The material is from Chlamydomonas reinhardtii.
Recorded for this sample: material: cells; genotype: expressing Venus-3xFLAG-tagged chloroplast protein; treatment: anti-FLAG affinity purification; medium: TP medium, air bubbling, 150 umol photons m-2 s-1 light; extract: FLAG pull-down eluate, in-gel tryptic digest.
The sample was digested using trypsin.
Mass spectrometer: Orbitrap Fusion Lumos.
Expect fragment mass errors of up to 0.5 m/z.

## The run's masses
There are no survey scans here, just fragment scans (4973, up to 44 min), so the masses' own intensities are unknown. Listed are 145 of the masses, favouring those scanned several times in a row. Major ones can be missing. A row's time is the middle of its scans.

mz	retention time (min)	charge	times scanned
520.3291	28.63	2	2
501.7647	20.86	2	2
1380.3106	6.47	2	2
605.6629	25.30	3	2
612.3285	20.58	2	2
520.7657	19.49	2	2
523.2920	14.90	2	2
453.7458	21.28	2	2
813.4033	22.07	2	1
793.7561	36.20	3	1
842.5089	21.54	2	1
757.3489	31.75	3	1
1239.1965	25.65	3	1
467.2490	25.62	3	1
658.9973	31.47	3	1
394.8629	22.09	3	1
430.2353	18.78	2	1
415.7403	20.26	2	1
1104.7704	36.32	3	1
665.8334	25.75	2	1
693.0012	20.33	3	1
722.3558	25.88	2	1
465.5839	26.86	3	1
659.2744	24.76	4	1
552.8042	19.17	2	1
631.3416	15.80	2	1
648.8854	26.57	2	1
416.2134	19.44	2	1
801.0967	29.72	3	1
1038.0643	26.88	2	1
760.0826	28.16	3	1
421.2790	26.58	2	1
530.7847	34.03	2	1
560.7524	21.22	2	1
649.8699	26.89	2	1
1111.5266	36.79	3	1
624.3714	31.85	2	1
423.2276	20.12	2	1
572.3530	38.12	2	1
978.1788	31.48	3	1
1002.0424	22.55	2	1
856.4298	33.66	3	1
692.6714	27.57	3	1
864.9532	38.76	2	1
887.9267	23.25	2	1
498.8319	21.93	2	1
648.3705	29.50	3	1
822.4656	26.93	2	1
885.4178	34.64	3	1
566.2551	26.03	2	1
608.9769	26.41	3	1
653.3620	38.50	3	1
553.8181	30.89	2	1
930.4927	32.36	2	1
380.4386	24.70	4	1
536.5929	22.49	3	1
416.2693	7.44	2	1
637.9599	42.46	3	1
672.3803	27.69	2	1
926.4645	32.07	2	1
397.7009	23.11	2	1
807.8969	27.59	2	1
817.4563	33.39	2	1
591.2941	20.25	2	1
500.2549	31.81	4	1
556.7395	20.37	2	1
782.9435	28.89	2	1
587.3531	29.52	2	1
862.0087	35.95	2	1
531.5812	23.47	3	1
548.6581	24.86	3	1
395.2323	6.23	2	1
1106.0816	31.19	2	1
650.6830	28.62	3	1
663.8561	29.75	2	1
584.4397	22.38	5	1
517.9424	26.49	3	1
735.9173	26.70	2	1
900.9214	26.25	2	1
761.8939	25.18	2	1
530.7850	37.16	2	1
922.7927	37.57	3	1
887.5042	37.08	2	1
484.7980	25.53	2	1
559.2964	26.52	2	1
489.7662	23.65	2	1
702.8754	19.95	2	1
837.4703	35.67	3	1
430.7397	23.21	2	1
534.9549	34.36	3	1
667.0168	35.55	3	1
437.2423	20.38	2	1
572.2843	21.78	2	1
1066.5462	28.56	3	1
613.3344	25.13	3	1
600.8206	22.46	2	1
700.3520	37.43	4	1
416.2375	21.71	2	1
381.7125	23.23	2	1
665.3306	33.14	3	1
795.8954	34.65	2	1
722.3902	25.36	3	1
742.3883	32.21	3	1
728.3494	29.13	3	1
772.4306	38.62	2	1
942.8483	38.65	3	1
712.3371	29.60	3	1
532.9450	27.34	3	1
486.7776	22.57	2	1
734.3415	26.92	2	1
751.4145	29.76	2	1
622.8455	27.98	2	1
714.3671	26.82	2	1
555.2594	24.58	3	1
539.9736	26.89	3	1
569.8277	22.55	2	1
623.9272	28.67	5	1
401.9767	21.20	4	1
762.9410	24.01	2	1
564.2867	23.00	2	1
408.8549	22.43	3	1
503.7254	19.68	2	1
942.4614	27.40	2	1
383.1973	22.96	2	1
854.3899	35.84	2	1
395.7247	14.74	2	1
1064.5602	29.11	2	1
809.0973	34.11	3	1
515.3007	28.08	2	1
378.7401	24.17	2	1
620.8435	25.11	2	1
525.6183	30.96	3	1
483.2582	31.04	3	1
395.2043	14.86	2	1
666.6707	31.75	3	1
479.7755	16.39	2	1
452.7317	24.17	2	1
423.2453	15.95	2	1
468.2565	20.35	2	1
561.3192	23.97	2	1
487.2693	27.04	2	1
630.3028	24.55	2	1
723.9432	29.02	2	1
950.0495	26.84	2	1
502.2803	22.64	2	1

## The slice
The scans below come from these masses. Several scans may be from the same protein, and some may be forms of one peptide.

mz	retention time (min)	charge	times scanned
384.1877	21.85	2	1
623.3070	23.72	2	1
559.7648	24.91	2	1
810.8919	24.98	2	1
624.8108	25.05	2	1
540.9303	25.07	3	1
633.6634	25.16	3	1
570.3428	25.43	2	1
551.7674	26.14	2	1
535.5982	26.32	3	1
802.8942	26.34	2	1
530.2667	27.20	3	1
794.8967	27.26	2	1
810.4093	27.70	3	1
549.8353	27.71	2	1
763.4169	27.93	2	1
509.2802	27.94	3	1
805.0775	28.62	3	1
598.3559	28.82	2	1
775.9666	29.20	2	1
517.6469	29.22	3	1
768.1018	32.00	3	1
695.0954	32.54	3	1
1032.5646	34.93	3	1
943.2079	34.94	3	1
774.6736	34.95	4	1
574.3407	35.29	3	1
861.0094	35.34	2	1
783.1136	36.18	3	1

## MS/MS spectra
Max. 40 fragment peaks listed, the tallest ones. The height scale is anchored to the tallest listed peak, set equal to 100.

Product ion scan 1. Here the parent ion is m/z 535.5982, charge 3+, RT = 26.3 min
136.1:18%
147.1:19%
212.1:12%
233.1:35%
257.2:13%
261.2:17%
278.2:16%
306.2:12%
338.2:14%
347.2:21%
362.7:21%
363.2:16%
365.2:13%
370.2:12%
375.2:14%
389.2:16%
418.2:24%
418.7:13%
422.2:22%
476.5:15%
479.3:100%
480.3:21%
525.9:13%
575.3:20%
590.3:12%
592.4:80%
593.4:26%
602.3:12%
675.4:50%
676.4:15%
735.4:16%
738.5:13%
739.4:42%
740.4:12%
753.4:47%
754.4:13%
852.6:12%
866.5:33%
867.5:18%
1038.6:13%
Putative peptide: GGPYKSYIM[Oxidation]LGGSMK, probability 0.99
From: CHRD domain-containing protein (CHLRE_12g533150v5, A8IVS3)
Peak annotations:
- 147.1: y1
- 278.2: y2
- 365.2: y3
- 422.2: y4
- 479.3: y5
- 592.4: y6
- 739.4: y7
- 370.2: y7²⁺
- 852.6: y8
- 212.1: b3
- 375.2: b4
- 590.3: b6
- 753.4: b7
- 866.5: b8
- 261.2: y2-NH3
- 575.3: y6-NH3
- 735.4: b7-H2O
- 347.2: y3-H2O or a4
- 136.1: immonium Y
- 480.3: y5 iso1
- 593.4: y6 iso1
- 740.4: y7 iso1
- 754.4: b7 iso1
- 867.5: b8 iso1

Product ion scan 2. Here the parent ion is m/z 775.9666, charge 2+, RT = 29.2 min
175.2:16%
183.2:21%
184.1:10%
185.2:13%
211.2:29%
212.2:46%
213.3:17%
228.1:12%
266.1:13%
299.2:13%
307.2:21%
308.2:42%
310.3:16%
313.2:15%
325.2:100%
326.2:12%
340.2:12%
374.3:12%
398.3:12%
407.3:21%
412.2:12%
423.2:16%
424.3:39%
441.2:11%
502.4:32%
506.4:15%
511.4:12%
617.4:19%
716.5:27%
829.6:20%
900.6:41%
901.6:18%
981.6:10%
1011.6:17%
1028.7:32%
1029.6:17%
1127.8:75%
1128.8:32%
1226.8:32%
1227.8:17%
Putative peptide: NPLVVQAIVDKAGVK, probability 0.99
From: rRNA adenine N(6)-methyltransferase (CHLRE_01g042900v5, A0A2K3E7J2)
Peak annotations:
- 374.3: y4
- 502.4: y5
- 617.4: y6
- 716.5: y7
- 829.6: y8
- 900.6: y9
- 1028.7: y10
- 1127.8: y11
- 1226.8: y12
- 212.2: b2
- 325.2: b3
- 424.3: b4
- 228.1: y2-H2O
- 1011.6: y10-NH3
- 307.2: b3-H2O
- 308.2: b3-NH3
- 407.3: b4-NH3
- 506.4: b5-NH3
- 901.6: y9 iso1
- 1029.6: y10 iso1
- 1128.8: y11 iso1
- 1227.8: y12 iso1

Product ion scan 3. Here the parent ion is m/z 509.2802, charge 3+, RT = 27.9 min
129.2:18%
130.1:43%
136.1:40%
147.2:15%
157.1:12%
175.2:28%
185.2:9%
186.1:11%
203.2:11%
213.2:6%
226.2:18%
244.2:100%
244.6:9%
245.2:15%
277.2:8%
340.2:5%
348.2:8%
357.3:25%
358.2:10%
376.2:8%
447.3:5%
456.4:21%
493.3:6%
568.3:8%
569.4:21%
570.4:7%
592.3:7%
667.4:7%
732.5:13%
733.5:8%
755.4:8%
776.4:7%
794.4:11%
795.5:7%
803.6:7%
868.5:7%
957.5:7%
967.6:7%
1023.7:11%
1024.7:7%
Putative peptide: TTDGKGYAYLVLPK, probability 0.99
From: CHRD domain-containing protein (CHLRE_12g533150v5, A8IVS3)
Peak annotations:
- 147.2: y1
- 244.2: y2
- 357.3: y3
- 456.4: y4
- 569.4: y5
- 732.5: y6
- 803.6: y7
- 1023.7: y9
- 203.2: b2
- 794.4: b8
- 957.5: b9
- 129.2: y1-H2O
- 130.1: y1-NH3
- 226.2: y2-H2O
- 340.2: y3-NH3
- 185.2: b2-H2O
- 186.1: b2-NH3
- 776.4: b8-H2O
- 175.2: a2
- 136.1: immonium Y
- 570.4: y5 iso1
- 733.5: y6 iso1
- 1024.7: y9 iso1

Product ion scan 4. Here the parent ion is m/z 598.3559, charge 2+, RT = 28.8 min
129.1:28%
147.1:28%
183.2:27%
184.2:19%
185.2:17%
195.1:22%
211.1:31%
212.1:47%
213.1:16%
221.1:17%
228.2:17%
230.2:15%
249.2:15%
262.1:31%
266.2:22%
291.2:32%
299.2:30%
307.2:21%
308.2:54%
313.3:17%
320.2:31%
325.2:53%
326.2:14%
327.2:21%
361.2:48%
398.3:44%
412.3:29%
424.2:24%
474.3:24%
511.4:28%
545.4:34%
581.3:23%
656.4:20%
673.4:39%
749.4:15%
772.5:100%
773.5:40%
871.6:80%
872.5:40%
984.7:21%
Relative to scan 2, the neutral mass is about 355.22 Da lighter. Shared peaks include that scan's b2, b3 and b4. Shifted by that mass: scan 2's y5 to 147.1 (y1 here), y6 to 262.1 (y2 here), y7 to 361.2 (y3 here), y8 to 474.3 (y4 here), y9 to 545.4 (y5 here).
Putative peptide: NPLVVQAIVDK, probability 0.99
From: rRNA adenine N(6)-methyltransferase (CHLRE_01g042900v5, A0A2K3E7J2)
Peak annotations:
- 147.1: y1
- 262.1: y2
- 361.2: y3
- 474.3: y4
- 545.4: y5
- 673.4: y6
- 772.5: y7
- 871.6: y8
- 984.7: y9
- 212.1: b2
- 325.2: b3
- 424.2: b4
- 129.1: y1-H2O
- 656.4: y6-NH3
- 195.1: b2-NH3
- 307.2: b3-H2O
- 308.2: b3-NH3
- 773.5: y7 iso1
- 872.5: y8 iso1

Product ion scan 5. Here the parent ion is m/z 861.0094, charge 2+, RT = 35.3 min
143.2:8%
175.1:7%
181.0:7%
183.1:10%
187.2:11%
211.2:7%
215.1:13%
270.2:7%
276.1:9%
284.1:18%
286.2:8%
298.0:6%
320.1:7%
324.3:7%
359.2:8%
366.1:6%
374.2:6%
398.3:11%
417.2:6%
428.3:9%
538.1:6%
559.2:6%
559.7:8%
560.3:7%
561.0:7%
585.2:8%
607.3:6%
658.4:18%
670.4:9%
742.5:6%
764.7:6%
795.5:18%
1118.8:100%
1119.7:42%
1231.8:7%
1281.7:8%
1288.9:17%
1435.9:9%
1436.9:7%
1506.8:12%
Putative peptide: TLAFGLPILHVLAAER, probability 0.99
From: ATP-dependent RNA helicase (CHLRE_01g022350v5, A0A2K3E676)
Peak annotations:
- 175.1: y1
- 658.4: y6
- 795.5: y7
- 1118.8: y10
- 559.7: y10²⁺
- 1231.8: y11
- 1288.9: y12
- 1435.9: y13
- 1506.8: y14
- 215.1: b2
- 428.3: y4-H2O
- 607.3: y11-H2O²⁺
- 187.2: a2
- 1119.7: y10 iso1
- 1436.9: y13 iso1

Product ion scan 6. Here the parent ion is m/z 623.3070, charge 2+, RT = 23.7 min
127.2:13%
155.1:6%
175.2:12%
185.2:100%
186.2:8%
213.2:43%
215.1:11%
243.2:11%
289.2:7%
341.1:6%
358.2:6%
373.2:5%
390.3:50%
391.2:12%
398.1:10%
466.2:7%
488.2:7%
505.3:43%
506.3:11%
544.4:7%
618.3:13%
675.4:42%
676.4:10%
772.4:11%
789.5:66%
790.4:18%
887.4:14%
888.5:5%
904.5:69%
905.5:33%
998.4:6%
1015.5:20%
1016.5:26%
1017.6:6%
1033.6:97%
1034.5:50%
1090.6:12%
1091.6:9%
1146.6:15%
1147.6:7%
Putative peptide: VLEDNGLDTNR, probability 0.99
From: rRNA adenine N(6)-methyltransferase (CHLRE_01g042900v5, A0A2K3E7J2)
Peak annotations:
- 175.2: y1
- 289.2: y2
- 390.3: y3
- 505.3: y4
- 618.3: y5
- 675.4: y6
- 789.5: y7
- 904.5: y8
- 1033.6: y9
- 1146.6: y10
- 213.2: b2
- 373.2: y3-NH3
- 488.2: y4-NH3
- 772.4: y7-NH3
- 887.4: y8-NH3
- 1015.5: y9-H2O
- 1016.5: y9-NH3
- 185.2: a2
- 391.2: y3 iso1
- 506.3: y4 iso1
- 676.4: y6 iso1
- 790.4: y7 iso1
- 888.5: y8-NH3 iso1
- 905.5: y8 iso1
- 1017.6: y9-NH3 iso1
- 1034.5: y9 iso1
- 1147.6: y10 iso1

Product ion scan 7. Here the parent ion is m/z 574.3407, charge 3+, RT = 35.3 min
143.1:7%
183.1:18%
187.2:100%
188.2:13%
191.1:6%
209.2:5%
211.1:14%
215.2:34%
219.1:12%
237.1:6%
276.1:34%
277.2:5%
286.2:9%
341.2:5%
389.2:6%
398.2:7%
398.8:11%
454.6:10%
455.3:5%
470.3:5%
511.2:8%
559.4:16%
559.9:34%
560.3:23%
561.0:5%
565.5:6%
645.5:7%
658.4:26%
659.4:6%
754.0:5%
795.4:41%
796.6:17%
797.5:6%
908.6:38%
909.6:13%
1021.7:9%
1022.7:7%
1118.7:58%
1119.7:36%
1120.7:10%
The same neutral mass as scan 5, at another charge and at about the same time. The peaks in common include that scan's b2, y6, y7, y10 and y10²⁺.
Putative peptide: TLAFGLPILHVLAAER, probability 0.99
From: ATP-dependent RNA helicase (CHLRE_01g022350v5, A0A2K3E676)
Peak annotations:
- 559.4: y5
- 658.4: y6
- 795.4: y7
- 908.6: y8
- 1021.7: y9
- 511.2: y9²⁺
- 341.2: y9³⁺
- 1118.7: y10
- 559.9: y10²⁺
- 754.0: y14²⁺
- 215.2: b2
- 286.2: b3
- 187.2: a2
- 454.6: y8²⁺ or b9-H2O²⁺
- 659.4: y6 iso1
- 796.6: y7 iso1
- 909.6: y8 iso1
- 1022.7: y9 iso1
- 1119.7: y10 iso1

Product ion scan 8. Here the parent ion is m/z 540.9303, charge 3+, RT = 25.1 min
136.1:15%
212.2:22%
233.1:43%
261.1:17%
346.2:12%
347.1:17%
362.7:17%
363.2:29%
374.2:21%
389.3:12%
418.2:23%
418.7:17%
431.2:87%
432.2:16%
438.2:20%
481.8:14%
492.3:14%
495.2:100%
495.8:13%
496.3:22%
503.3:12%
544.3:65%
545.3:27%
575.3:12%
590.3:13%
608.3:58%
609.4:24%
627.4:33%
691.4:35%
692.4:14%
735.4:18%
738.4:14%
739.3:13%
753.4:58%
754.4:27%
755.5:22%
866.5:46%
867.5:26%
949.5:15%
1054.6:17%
Compared with scan 1, this peptide measures about 16.00 Da heavier. The peaks in common include scan 1's b3, b6, b7 and b8. Shifted by that mass: scan 1's y4 to 438.2, y5 to 495.2, y6 to 608.3.
Putative peptide: GGPYKSYIM[Oxidation]LGGSM[Oxidation]K, probability 0.99
From: CHRD domain-containing protein (CHLRE_12g533150v5, A8IVS3)
Peak annotations:
- 438.2: y4
- 495.2: y5
- 608.3: y6
- 212.2: b3
- 503.3: b5
- 590.3: b6
- 753.4: b7
- 866.5: b8
- 363.2: y3-H2O
- 735.4: b7-H2O
- 136.1: immonium Y
- 609.4: y6 iso1
- 754.4: b7 iso1
- 867.5: b8 iso1

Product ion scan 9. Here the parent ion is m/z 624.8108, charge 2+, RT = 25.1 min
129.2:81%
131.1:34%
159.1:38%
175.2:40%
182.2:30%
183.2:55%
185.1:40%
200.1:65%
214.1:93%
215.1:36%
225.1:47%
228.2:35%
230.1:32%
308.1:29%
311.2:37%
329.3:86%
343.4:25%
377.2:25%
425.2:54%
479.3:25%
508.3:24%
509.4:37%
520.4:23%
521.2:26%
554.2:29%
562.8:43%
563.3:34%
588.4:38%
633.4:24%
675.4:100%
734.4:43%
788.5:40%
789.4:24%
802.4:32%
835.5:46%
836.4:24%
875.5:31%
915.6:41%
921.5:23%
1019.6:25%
Putative peptide: unidentified

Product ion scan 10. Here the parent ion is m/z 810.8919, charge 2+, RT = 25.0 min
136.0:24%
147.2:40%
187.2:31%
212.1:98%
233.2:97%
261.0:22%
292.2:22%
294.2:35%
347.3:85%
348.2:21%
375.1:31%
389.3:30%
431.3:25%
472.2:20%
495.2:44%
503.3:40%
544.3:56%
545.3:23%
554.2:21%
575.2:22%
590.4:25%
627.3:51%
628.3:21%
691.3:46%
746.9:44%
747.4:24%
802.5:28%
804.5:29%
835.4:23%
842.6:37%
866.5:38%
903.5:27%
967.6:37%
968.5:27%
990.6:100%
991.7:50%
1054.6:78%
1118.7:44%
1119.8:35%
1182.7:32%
Same neutral mass as scan 8, at another charge and at about the same time. Recurring here: scan 8's b3, b5, b6, b8 and y5.
Putative peptide: GGPYKSYIM[Oxidation]LGGSM[Oxidation]K, probability 0.99
From: CHRD domain-containing protein (CHLRE_12g533150v5, A8IVS3)
Peak annotations:
- 147.2: y1
- 294.2: y2
- 495.2: y5
- 1118.7: y10
- 212.1: b3
- 375.1: b4
- 503.3: b5
- 590.4: b6
- 866.5: b8
- 136.0: immonium Y
- 1119.8: y10 iso1

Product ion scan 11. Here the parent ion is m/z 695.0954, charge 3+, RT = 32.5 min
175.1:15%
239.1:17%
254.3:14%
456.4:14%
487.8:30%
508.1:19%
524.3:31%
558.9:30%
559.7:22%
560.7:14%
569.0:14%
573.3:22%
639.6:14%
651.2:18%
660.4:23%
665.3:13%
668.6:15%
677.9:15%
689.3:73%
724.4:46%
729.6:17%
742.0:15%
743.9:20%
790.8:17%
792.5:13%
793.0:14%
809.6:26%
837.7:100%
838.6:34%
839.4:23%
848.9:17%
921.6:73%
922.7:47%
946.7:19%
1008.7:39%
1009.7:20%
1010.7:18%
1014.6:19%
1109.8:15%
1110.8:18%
Putative peptide: RLVELLLHTSPGVLVPALR, probability 0.99
From: Importin subunit alpha (CHLRE_04g215850v5, A8J9Q1)
Peak annotations:
- 175.1: y1
- 456.4: y4
- 668.6: y6
- 921.6: y9
- 1008.7: y10
- 1109.8: y11
- 724.4: b6
- 837.7: b7
- 487.8: b8²⁺
- 809.6: a7
- 689.3: p-H2O³⁺
- 838.6: b7 iso1
- 922.7: y9 iso1
- 1009.7: y10 iso1

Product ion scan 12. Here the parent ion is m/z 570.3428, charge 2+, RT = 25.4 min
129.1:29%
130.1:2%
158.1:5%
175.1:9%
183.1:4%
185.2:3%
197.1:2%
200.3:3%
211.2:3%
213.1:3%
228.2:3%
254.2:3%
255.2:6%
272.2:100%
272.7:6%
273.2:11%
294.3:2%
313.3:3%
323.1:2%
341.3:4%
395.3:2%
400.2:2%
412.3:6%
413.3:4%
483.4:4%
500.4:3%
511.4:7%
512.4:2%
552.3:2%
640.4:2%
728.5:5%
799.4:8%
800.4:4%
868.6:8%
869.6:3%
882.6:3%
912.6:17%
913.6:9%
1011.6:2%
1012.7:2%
Putative peptide: KVIAVELDPR, probability 0.99
From: rRNA adenine N(6)-methyltransferase (CHLRE_01g042900v5, A0A2K3E7J2)
Peak annotations:
- 175.1: y1
- 272.2: y2
- 500.4: y4
- 728.5: y6
- 799.4: y7
- 912.6: y8
- 1011.6: y9
- 228.2: b2
- 341.3: b3
- 412.3: b4
- 511.4: b5
- 640.4: b6
- 868.6: b8
- 158.1: y1-NH3
- 254.2: y2-H2O
- 255.2: y2-NH3
- 211.2: b2-NH3
- 395.3: b4-NH3
- 200.3: a2
- 313.3: a3
- 512.4: b5 iso1
- 800.4: y7 iso1
- 869.6: b8 iso1
- 913.6: y8 iso1

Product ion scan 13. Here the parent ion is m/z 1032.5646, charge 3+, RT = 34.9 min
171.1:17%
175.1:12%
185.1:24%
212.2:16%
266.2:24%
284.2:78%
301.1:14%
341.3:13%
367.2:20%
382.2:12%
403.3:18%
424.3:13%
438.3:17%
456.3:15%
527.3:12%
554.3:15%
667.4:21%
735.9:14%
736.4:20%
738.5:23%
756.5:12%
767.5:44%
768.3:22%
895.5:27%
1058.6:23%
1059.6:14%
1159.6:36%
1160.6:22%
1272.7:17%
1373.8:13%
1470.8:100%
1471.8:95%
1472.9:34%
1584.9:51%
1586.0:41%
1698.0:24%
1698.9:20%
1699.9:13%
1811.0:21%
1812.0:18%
Putative peptide: LGLFPSVTAAGTAVLLNPTLTYKGSATFER, probability 0.90
From: CHRD domain-containing protein (CHLRE_12g533150v5, A8IVS3)
Peak annotations:
- 175.1: y1
- 767.5: y7
- 895.5: y8
- 1058.6: y9
- 1159.6: y10
- 1272.7: y11
- 1373.8: y12
- 1470.8: y13
- 735.9: y13²⁺
- 1584.9: y14
- 1698.0: y15
- 1811.0: y16
- 171.1: b2
- 284.2: b3
- 756.5: b16²⁺
- 266.2: b3-H2O
- 403.3: a4
- 768.3: y7 iso1
- 1059.6: y9 iso1
- 1160.6: y10 iso1
- 1471.8: y13 iso1
- 1586.0: y14 iso1
- 1698.9: y15 iso1
- 1812.0: y16 iso1

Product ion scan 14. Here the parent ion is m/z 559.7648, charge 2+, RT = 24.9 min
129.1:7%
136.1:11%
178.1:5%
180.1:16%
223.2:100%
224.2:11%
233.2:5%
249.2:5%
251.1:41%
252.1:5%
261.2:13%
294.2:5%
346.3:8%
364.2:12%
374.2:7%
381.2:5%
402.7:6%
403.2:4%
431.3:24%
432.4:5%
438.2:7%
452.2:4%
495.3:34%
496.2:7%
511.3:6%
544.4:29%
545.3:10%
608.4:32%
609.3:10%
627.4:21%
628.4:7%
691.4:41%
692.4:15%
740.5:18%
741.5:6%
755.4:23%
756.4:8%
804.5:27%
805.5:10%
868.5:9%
Against scan 8, the neutral mass is about 502.25 Da lighter. Recurring here: that scan's y4, y5 and y6. Moved by the same mass: scan 8's b7 to 251.1 (b2 here), b8 to 364.2 (b3 here).
Putative peptide: SYIM[Oxidation]LGGSM[Oxidation]K, probability 0.99
From: CHRD domain-containing protein (CHLRE_12g533150v5, A8IVS3)
Peak annotations:
- 294.2: y2
- 381.2: y3
- 438.2: y4
- 495.3: y5
- 608.4: y6
- 755.4: y7
- 868.5: y8
- 251.1: b2
- 364.2: b3
- 511.3: b4
- 129.1: y1-H2O
- 233.2: b2-H2O
- 346.3: b3-H2O
- 223.2: a2
- 136.1: immonium Y
- 496.2: y5 iso1
- 609.3: y6 iso1
- 756.4: y7 iso1

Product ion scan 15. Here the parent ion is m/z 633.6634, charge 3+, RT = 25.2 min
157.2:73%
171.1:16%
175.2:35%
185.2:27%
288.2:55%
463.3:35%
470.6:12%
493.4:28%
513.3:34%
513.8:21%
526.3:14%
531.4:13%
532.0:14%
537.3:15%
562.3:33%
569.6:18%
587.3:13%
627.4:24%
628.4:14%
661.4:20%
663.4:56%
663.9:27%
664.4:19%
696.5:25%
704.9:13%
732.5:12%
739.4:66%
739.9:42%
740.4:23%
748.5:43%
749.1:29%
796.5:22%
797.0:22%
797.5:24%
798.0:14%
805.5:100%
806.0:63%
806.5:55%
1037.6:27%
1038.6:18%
Putative peptide: no peptide assigned

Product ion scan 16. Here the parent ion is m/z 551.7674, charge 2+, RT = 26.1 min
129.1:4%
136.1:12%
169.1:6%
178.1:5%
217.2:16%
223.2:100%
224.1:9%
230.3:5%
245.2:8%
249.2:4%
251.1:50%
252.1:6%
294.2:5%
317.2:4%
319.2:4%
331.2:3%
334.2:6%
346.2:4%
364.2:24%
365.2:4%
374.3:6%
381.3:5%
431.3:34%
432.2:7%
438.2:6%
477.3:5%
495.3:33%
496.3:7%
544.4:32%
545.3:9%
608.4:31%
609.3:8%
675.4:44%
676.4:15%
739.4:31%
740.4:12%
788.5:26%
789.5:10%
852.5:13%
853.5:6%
Against scan 14, this peptide measures about 15.99 Da lighter. Shared peaks include scan 14's b2, b3, y2, y3, y4 and y6. Moved by the same mass: that scan's y7 to 739.4, y8 to 852.5.
Putative peptide: SYIMLGGSM[Oxidation]K, probability 0.99
From: CHRD domain-containing protein (CHLRE_12g533150v5, A8IVS3)
Peak annotations:
- 294.2: y2
- 381.3: y3
- 438.2: y4
- 608.4: y6
- 739.4: y7
- 852.5: y8
- 251.1: b2
- 364.2: b3
- 129.1: y1-H2O
- 346.2: b3-H2O
- 223.2: a2
- 495.3: y5 or b4
- 136.1: immonium Y
- 365.2: b3 iso1
- 609.3: y6 iso1
- 740.4: y7 iso1
- 853.5: y8 iso1

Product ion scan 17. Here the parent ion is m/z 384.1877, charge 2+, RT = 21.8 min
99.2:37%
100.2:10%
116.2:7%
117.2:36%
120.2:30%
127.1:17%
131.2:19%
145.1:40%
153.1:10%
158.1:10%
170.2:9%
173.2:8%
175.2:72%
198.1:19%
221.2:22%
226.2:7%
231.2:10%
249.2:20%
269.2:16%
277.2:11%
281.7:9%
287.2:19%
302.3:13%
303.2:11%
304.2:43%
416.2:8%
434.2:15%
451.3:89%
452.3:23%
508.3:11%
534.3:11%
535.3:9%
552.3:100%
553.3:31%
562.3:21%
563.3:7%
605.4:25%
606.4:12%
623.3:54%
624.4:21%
Putative peptide: GSATFER, probability 0.99
From: CHRD domain-containing protein (CHLRE_12g533150v5, A8IVS3)
Peak annotations:
- 175.2: y1
- 304.2: y2
- 451.3: y3
- 552.3: y4
- 623.3: y5
- 145.1: b2
- 158.1: y1-NH3
- 287.2: y2-NH3
- 434.2: y3-NH3
- 534.3: y4-H2O
- 605.4: y5-H2O
- 127.1: b2-H2O
- 198.1: b3-H2O
- 117.2: a2
- 120.2: immonium F
- 452.3: y3 iso1
- 553.3: y4 iso1
- 624.4: y5 iso1

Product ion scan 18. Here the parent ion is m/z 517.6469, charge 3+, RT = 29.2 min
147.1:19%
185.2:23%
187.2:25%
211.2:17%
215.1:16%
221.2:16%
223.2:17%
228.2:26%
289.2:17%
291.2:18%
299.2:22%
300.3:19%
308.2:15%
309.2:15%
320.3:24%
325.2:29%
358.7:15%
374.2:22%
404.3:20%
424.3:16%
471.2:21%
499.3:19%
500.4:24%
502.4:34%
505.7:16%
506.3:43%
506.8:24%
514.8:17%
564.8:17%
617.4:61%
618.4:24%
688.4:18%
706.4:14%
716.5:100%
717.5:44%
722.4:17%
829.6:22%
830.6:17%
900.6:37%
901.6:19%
Same neutral mass as scan 2, at another charge and at about the same time. The peaks in common include that scan's b3, b4, y4, y5, y6, y7, y8 and y9.
Putative peptide: NPLVVQAIVDKAGVK, probability 0.99
From: rRNA adenine N(6)-methyltransferase (CHLRE_01g042900v5, A0A2K3E7J2)
Peak annotations:
- 147.1: y1
- 374.2: y4
- 502.4: y5
- 617.4: y6
- 716.5: y7
- 358.7: y7²⁺
- 829.6: y8
- 900.6: y9
- 514.8: y10²⁺
- 325.2: b3
- 424.3: b4
- 722.4: b7
- 308.2: b3-NH3
- 618.4: y6 iso1
- 717.5: y7 iso1
- 901.6: y9 iso1

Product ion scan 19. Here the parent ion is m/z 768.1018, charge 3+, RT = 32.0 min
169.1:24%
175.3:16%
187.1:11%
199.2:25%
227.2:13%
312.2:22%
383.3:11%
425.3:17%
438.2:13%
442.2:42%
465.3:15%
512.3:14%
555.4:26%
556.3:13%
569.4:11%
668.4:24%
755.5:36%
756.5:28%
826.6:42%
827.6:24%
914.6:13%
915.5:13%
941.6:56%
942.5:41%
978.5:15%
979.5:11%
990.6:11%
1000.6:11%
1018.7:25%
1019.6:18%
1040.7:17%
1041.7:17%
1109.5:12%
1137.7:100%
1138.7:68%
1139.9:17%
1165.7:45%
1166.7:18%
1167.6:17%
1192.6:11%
Putative peptide: LLERPGPPASFPVDASLLPAVR, probability 0.99
From: ATP-dependent RNA helicase (CHLRE_01g022350v5, A0A2K3E676)
Peak annotations:
- 175.3: y1
- 442.2: y4
- 555.4: y5
- 668.4: y6
- 755.5: y7
- 826.6: y8
- 941.6: y9
- 1040.7: y10
- 1137.7: y11
- 569.4: y11²⁺
- 227.2: b2
- 512.3: b4
- 1018.7: b10
- 1165.7: b11
- 425.3: y4-NH3
- 914.6: b9-NH3
- 1000.6: b10-H2O
- 199.2: a2
- 990.6: a10
- 556.3: y5 iso1
- 827.6: y8 iso1
- 942.5: y9 iso1
- 1019.6: b10 iso1
- 1138.7: y11 iso1
- 1166.7: b11 iso1

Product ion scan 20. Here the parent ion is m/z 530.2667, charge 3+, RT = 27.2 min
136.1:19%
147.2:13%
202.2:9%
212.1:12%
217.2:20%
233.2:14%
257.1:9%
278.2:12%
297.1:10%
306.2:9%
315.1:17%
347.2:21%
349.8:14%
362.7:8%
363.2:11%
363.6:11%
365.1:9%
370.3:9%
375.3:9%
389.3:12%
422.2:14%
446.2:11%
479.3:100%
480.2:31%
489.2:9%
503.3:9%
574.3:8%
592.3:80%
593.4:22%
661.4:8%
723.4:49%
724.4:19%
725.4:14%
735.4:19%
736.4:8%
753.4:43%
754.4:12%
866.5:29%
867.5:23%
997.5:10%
Relative to scan 1, the neutral mass is about 15.99 Da lighter. Recurring here: scan 1's b7, b8, y1, y2, y3, y4, y5 and y6. Shifted by that mass: that scan's y7 to 723.4.
Putative peptide: GGPYKSYIMLGGSMK, probability 0.99
From: CHRD domain-containing protein (CHLRE_12g533150v5, A8IVS3)
Peak annotations:
- 147.2: y1
- 278.2: y2
- 365.1: y3
- 422.2: y4
- 479.3: y5
- 592.3: y6
- 723.4: y7
- 212.1: b3
- 375.3: b4
- 503.3: b5
- 753.4: b7
- 866.5: b8
- 997.5: b9
- 574.3: y6-H2O
- 735.4: b7-H2O
- 347.2: y3-H2O or a4
- 136.1: immonium Y
- 480.2: y5 iso1
- 593.4: y6 iso1
- 724.4: y7 iso1
- 754.4: b7 iso1

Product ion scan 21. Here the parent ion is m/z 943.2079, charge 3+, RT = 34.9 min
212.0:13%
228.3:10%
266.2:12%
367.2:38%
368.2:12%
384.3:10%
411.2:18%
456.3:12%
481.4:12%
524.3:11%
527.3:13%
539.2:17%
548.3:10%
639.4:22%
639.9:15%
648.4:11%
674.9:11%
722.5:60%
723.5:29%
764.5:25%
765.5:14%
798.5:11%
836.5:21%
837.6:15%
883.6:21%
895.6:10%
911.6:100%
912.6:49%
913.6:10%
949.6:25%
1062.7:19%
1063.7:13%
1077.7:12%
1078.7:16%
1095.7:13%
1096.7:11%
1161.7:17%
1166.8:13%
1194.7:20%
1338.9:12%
Putative peptide: NPIRLGLFPSVTAAGTAVLLNPTLTYK, probability 0.99
From: CHRD domain-containing protein (CHLRE_12g533150v5, A8IVS3)
Peak annotations:
- 411.2: y3
- 524.3: y4
- 722.5: y6
- 836.5: y7
- 949.6: y8
- 1062.7: y9
- 1161.7: y10
- 212.0: b2
- 481.4: b4
- 764.5: b7
- 911.6: b8
- 456.3: b8²⁺
- 1095.7: b10
- 548.3: b10²⁺
- 1194.7: b11
- 648.4: b12²⁺
- 798.5: b16²⁺
- 1077.7: b10-H2O
- 1078.7: b10-NH3
- 674.9: b13-H2O²⁺
- 883.6: b18²⁺ or a8
- 723.5: y6 iso1
- 765.5: b7 iso1
- 912.6: b8 iso1
- 1063.7: y9 iso1
- 1096.7: b10 iso1

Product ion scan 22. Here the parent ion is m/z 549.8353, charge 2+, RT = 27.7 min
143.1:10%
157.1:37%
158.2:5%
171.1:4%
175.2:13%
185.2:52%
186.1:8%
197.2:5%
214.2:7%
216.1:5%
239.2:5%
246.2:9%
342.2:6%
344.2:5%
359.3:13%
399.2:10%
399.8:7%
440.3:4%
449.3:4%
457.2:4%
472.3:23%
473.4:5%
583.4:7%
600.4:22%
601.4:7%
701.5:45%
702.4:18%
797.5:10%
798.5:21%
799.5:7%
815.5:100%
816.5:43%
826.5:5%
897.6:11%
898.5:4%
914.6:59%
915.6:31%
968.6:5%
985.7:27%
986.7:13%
Putative peptide: LAVNTQLLAR, probability 0.99
From: rRNA adenine N(6)-methyltransferase (CHLRE_01g042900v5, A0A2K3E7J2)
Peak annotations:
- 175.2: y1
- 246.2: y2
- 359.3: y3
- 472.3: y4
- 600.4: y5
- 701.5: y6
- 815.5: y7
- 914.6: y8
- 985.7: y9
- 185.2: b2
- 583.4: y5-NH3
- 797.5: y7-H2O
- 798.5: y7-NH3
- 399.2: y7-H2O²⁺
- 897.6: y8-NH3
- 968.6: y9-NH3
- 157.1: a2 or y1-H2O
- 473.4: y4 iso1
- 601.4: y5 iso1
- 702.4: y6 iso1
- 799.5: y7-NH3 iso1
- 816.5: y7 iso1
- 898.5: y8-NH3 iso1
- 915.6: y8 iso1
- 986.7: y9 iso1

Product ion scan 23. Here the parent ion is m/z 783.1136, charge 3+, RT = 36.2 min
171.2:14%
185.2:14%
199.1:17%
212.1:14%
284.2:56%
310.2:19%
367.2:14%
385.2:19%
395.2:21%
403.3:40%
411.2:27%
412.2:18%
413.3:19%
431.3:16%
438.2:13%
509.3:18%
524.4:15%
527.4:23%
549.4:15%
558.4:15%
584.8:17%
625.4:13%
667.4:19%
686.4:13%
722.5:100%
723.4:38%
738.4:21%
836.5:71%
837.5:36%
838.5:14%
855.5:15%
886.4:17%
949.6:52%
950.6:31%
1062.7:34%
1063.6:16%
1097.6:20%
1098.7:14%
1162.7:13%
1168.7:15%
Relative to scan 21, this peptide measures about 480.28 Da lighter. The peaks in common include that scan's y3, y4, y6, y7, y8 and y9. Shifted by that mass, divided by the ion's charge: that scan's b7 to 284.2 (b3 here), b8 to 431.3 (b4 here), b16²⁺ to 558.4 (b12²⁺ here).
Putative peptide: LGLFPSVTAAGTAVLLNPTLTYK, probability 0.99
From: CHRD domain-containing protein (CHLRE_12g533150v5, A8IVS3)
Peak annotations:
- 310.2: y2
- 411.2: y3
- 524.4: y4
- 625.4: y5
- 722.5: y6
- 836.5: y7
- 949.6: y8
- 1062.7: y9
- 667.4: y12²⁺
- 171.2: b2
- 284.2: b3
- 431.3: b4
- 886.4: b9
- 558.4: b12²⁺
- 413.3: b4-H2O
- 1097.6: b12-H2O
- 549.4: b12-H2O²⁺
- 1168.7: b13-H2O
- 584.8: b13-H2O²⁺
- 403.3: a4
- 686.4: a7
- 723.4: y6 iso1
- 837.5: y7 iso1
- 950.6: y8 iso1
- 1063.6: y9 iso1
- 1098.7: b12-H2O iso1

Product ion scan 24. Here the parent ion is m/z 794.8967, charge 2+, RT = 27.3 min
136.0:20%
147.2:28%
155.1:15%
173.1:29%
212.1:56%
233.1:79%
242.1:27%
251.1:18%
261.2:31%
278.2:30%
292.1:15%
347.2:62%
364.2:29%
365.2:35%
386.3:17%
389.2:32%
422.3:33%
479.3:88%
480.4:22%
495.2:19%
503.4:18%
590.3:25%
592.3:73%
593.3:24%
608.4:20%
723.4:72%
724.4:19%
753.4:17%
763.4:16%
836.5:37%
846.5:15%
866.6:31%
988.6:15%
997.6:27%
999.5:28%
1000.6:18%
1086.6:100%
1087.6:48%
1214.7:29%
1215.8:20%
The same neutral mass as scan 20, in a different charge state and at about the same time. The peaks in common include scan 20's b9, y1, y2, y3, y4, y5, y6 and y7.
Putative peptide: GGPYKSYIMLGGSMK, probability 0.99
From: CHRD domain-containing protein (CHLRE_12g533150v5, A8IVS3)
Peak annotations:
- 147.2: y1
- 278.2: y2
- 365.2: y3
- 422.3: y4
- 479.3: y5
- 592.3: y6
- 723.4: y7
- 836.5: y8
- 999.5: y9
- 1086.6: y10
- 1214.7: y11
- 212.1: b3
- 503.4: b5
- 590.3: b6
- 753.4: b7
- 866.6: b8
- 997.6: b9
- 261.2: y2-NH3
- 347.2: a4 or y3-H2O
- 136.0: immonium Y
- 480.4: y5 iso1
- 593.3: y6 iso1
- 724.4: y7 iso1
- 1000.6: y9 iso1
- 1087.6: y10 iso1
- 1215.8: y11 iso1

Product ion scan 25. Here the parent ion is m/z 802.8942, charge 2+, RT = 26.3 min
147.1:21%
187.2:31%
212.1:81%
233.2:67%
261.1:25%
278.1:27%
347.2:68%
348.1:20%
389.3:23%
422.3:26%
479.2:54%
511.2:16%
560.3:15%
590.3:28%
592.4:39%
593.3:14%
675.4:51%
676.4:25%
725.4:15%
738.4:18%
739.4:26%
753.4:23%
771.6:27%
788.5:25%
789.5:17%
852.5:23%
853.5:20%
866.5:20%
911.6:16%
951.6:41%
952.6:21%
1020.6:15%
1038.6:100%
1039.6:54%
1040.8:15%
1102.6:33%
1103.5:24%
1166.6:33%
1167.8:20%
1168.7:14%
Same neutral mass as scan 1, in a different charge state and at about the same time. Recurring here: that scan's b8, y1, y2, y4, y5, y6, y7 and y8.
Putative peptide: GGPYKSYIM[Oxidation]LGGSMK, probability 0.99
From: CHRD domain-containing protein (CHLRE_12g533150v5, A8IVS3)
Peak annotations:
- 147.1: y1
- 278.1: y2
- 422.3: y4
- 479.2: y5
- 592.4: y6
- 739.4: y7
- 852.5: y8
- 1102.6: y10
- 212.1: b3
- 590.3: b6
- 753.4: b7
- 866.5: b8
- 261.1: y2-NH3
- 1166.6: b11-NH3
- 725.4: a7
- 347.2: a4 or y3-H2O
- 593.3: y6 iso1
- 1103.5: y10 iso1
- 1167.8: b11-NH3 iso1

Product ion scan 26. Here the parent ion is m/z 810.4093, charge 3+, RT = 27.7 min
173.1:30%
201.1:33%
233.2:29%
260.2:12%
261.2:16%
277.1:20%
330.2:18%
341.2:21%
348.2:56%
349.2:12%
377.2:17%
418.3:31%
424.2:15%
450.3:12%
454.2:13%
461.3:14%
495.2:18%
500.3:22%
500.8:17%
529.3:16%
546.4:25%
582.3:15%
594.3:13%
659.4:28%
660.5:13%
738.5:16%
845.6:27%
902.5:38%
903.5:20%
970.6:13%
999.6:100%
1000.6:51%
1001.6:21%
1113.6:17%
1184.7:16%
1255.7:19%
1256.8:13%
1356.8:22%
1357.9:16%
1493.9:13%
Putative peptide: AEM[Oxidation]LYVNVHTAANPGGEIQGTLK, probability 0.99
From: CHRD domain-containing protein (CHLRE_12g533150v5, A8IVS3)
Peak annotations:
- 260.2: y2
- 418.3: y4
- 546.4: y5
- 845.6: y8
- 902.5: y9
- 999.6: y10
- 500.3: y10²⁺
- 1113.6: y11
- 1184.7: y12
- 1255.7: y13
- 1356.8: y14
- 1493.9: y15
- 201.1: b2
- 348.2: b3
- 461.3: b4
- 529.3: y5-NH3
- 330.2: b3-H2O
- 173.1: a2
- 1000.6: y10 iso1
- 1256.8: y13 iso1
- 1357.9: y14 iso1

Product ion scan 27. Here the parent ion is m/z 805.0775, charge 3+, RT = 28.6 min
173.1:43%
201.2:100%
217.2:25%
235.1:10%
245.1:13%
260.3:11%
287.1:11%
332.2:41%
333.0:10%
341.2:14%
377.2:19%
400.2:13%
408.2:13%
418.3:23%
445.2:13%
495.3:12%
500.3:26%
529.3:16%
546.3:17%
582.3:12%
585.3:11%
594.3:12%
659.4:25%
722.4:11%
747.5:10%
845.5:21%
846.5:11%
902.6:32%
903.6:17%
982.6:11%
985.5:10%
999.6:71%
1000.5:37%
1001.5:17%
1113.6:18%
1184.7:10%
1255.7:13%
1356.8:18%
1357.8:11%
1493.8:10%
Relative to scan 26, this peptide measures about 16.00 Da lighter. Shared peaks include scan 26's y9, y10, y10²⁺, y11, y12, y13, y14 and y15. Shifted by that mass: scan 26's b3 to 332.2, b4 to 445.2.
Putative peptide: AEMLYVNVHTAANPGGEIQGTLK, probability 0.99
From: CHRD domain-containing protein (CHLRE_12g533150v5, A8IVS3)
Peak annotations:
- 260.3: y2
- 418.3: y4
- 546.3: y5
- 659.4: y6
- 845.5: y8
- 902.6: y9
- 999.6: y10
- 500.3: y10²⁺
- 1113.6: y11
- 1184.7: y12
- 1255.7: y13
- 1356.8: y14
- 1493.8: y15
- 201.2: b2
- 332.2: b3
- 445.2: b4
- 400.2: y4-H2O
- 982.6: y10-NH3
- 173.1: a2
- 529.3: y5-NH3 or b9²⁺
- 747.5: y15²⁺ or b14-H2O²⁺
- 846.5: y8 iso1
- 1000.5: y10 iso1
- 1357.8: y14 iso1

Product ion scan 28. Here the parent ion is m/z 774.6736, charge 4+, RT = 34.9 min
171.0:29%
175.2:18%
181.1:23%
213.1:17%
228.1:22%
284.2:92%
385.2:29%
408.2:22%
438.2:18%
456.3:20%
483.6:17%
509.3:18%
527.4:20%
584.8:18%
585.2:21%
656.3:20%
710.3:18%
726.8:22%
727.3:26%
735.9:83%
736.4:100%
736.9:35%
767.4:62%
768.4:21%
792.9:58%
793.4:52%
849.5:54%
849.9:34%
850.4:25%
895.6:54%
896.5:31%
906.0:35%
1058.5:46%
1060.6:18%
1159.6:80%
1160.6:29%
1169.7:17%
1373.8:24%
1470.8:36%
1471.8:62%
The same neutral mass as scan 13, at another charge and at about the same time. Recurring here: scan 13's y1, y7, y8, y9, y10, y12, y13 and y13²⁺.
Putative peptide: LGLFPSVTAAGTAVLLNPTLTYKGSATFER, probability 0.90
From: CHRD domain-containing protein (CHLRE_12g533150v5, A8IVS3)
Peak annotations:
- 175.2: y1
- 710.3: y6
- 767.4: y7
- 895.6: y8
- 1058.5: y9
- 1159.6: y10
- 1373.8: y12
- 1470.8: y13
- 735.9: y13²⁺
- 792.9: y14²⁺
- 849.5: y15²⁺
- 906.0: y16²⁺
- 171.0: b2
- 284.2: b3
- 408.2: b8²⁺
- 768.4: y7 iso1
- 896.5: y8 iso1
- 1160.6: y10 iso1

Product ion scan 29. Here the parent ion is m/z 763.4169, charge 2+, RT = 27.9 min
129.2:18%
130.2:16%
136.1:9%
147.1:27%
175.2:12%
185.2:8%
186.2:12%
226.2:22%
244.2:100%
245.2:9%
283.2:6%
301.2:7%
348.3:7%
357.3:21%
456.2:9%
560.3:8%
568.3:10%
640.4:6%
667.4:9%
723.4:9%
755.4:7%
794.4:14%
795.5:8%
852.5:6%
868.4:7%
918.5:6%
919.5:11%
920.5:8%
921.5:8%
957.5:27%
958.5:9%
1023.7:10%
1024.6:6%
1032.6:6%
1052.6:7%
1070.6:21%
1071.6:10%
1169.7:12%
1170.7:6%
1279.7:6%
Same neutral mass as scan 3, at another charge and at about the same time. The peaks in common include scan 3's b8, b9, y1, y2, y3, y4 and y9.
Putative peptide: TTDGKGYAYLVLPK, probability 0.99
From: CHRD domain-containing protein (CHLRE_12g533150v5, A8IVS3)
Peak annotations:
- 147.1: y1
- 244.2: y2
- 357.3: y3
- 456.2: y4
- 1023.7: y9
- 560.3: b6
- 723.4: b7
- 794.4: b8
- 957.5: b9
- 1070.6: b10
- 1169.7: b11
- 129.2: y1-H2O
- 226.2: y2-H2O
- 185.2: b2-H2O
- 186.2: b2-NH3
- 301.2: b3-NH3
- 1052.6: b10-H2O
- 175.2: a2
- 136.1: immonium Y
- 795.5: b8 iso1
- 958.5: b9 iso1
- 1024.6: y9 iso1
- 1071.6: b10 iso1
- 1170.7: b11 iso1

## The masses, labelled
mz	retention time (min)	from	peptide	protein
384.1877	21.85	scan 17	GSATFER	CHRD domain-containing protein (A8IVS3)
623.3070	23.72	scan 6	VLEDNGLDTNR	rRNA adenine N(6)-methyltransferase (A0A2K3E7J2)
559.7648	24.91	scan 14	SYIM[Oxidation]LGGSM[Oxidation]K	CHRD domain-containing protein (A8IVS3)
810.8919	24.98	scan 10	GGPYKSYIM[Oxidation]LGGSM[Oxidation]K	CHRD domain-containing protein (A8IVS3)
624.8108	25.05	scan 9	unknown	-
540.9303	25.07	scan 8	GGPYKSYIM[Oxidation]LGGSM[Oxidation]K	CHRD domain-containing protein (A8IVS3)
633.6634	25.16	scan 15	unknown	-
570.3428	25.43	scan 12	KVIAVELDPR	rRNA adenine N(6)-methyltransferase (A0A2K3E7J2)
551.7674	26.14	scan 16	SYIMLGGSM[Oxidation]K	CHRD domain-containing protein (A8IVS3)
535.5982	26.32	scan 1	GGPYKSYIM[Oxidation]LGGSMK	CHRD domain-containing protein (A8IVS3)
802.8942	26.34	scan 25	GGPYKSYIM[Oxidation]LGGSMK	CHRD domain-containing protein (A8IVS3)
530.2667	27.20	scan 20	GGPYKSYIMLGGSMK	CHRD domain-containing protein (A8IVS3)
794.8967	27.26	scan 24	GGPYKSYIMLGGSMK	CHRD domain-containing protein (A8IVS3)
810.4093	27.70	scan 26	AEM[Oxidation]LYVNVHTAANPGGEIQGTLK	CHRD domain-containing protein (A8IVS3)
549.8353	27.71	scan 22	LAVNTQLLAR	rRNA adenine N(6)-methyltransferase (A0A2K3E7J2)
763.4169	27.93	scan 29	TTDGKGYAYLVLPK	CHRD domain-containing protein (A8IVS3)
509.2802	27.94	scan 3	TTDGKGYAYLVLPK	CHRD domain-containing protein (A8IVS3)
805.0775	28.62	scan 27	AEMLYVNVHTAANPGGEIQGTLK	CHRD domain-containing protein (A8IVS3)
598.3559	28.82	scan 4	NPLVVQAIVDK	rRNA adenine N(6)-methyltransferase (A0A2K3E7J2)
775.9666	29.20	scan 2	NPLVVQAIVDKAGVK	rRNA adenine N(6)-methyltransferase (A0A2K3E7J2)
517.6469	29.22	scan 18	NPLVVQAIVDKAGVK	rRNA adenine N(6)-methyltransferase (A0A2K3E7J2)
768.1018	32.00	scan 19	LLERPGPPASFPVDASLLPAVR	ATP-dependent RNA helicase (A0A2K3E676)
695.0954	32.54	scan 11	RLVELLLHTSPGVLVPALR	Importin subunit alpha (A8J9Q1)
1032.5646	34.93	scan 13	LGLFPSVTAAGTAVLLNPTLTYKGSATFER	CHRD domain-containing protein (A8IVS3)
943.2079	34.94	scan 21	NPIRLGLFPSVTAAGTAVLLNPTLTYK	CHRD domain-containing protein (A8IVS3)
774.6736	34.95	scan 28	LGLFPSVTAAGTAVLLNPTLTYKGSATFER	CHRD domain-containing protein (A8IVS3)
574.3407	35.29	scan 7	TLAFGLPILHVLAAER	ATP-dependent RNA helicase (A0A2K3E676)
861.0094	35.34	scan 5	TLAFGLPILHVLAAER	ATP-dependent RNA helicase (A0A2K3E676)
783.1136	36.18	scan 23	LGLFPSVTAAGTAVLLNPTLTYK	CHRD domain-containing protein (A8IVS3)

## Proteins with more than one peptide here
- Scans 1, 3, 8, 10, 13, 14, 16, 17, 20, 21, 23, 24, 25, 26, 27, 28 and 29: 8 peptides of CHRD domain-containing protein (CHLRE_12g533150v5, A8IVS3). These scans cover residues 58-86, 102-135 and 158-180 of its 188 residues.
- Scans 2, 4, 6, 12, 18 and 22: 5 peptides of rRNA adenine N(6)-methyltransferase (CHLRE_01g042900v5, A0A2K3E7J2). These scans cover residues 52-66, 91-100, 186-195 and 351-361 of its 385 residues.
- Scans 5, 7 and 19: 2 peptides of ATP-dependent RNA helicase (CHLRE_01g022350v5, A0A2K3E676). These scans cover residues 525-540 and 1119-1140 of its 1459 residues.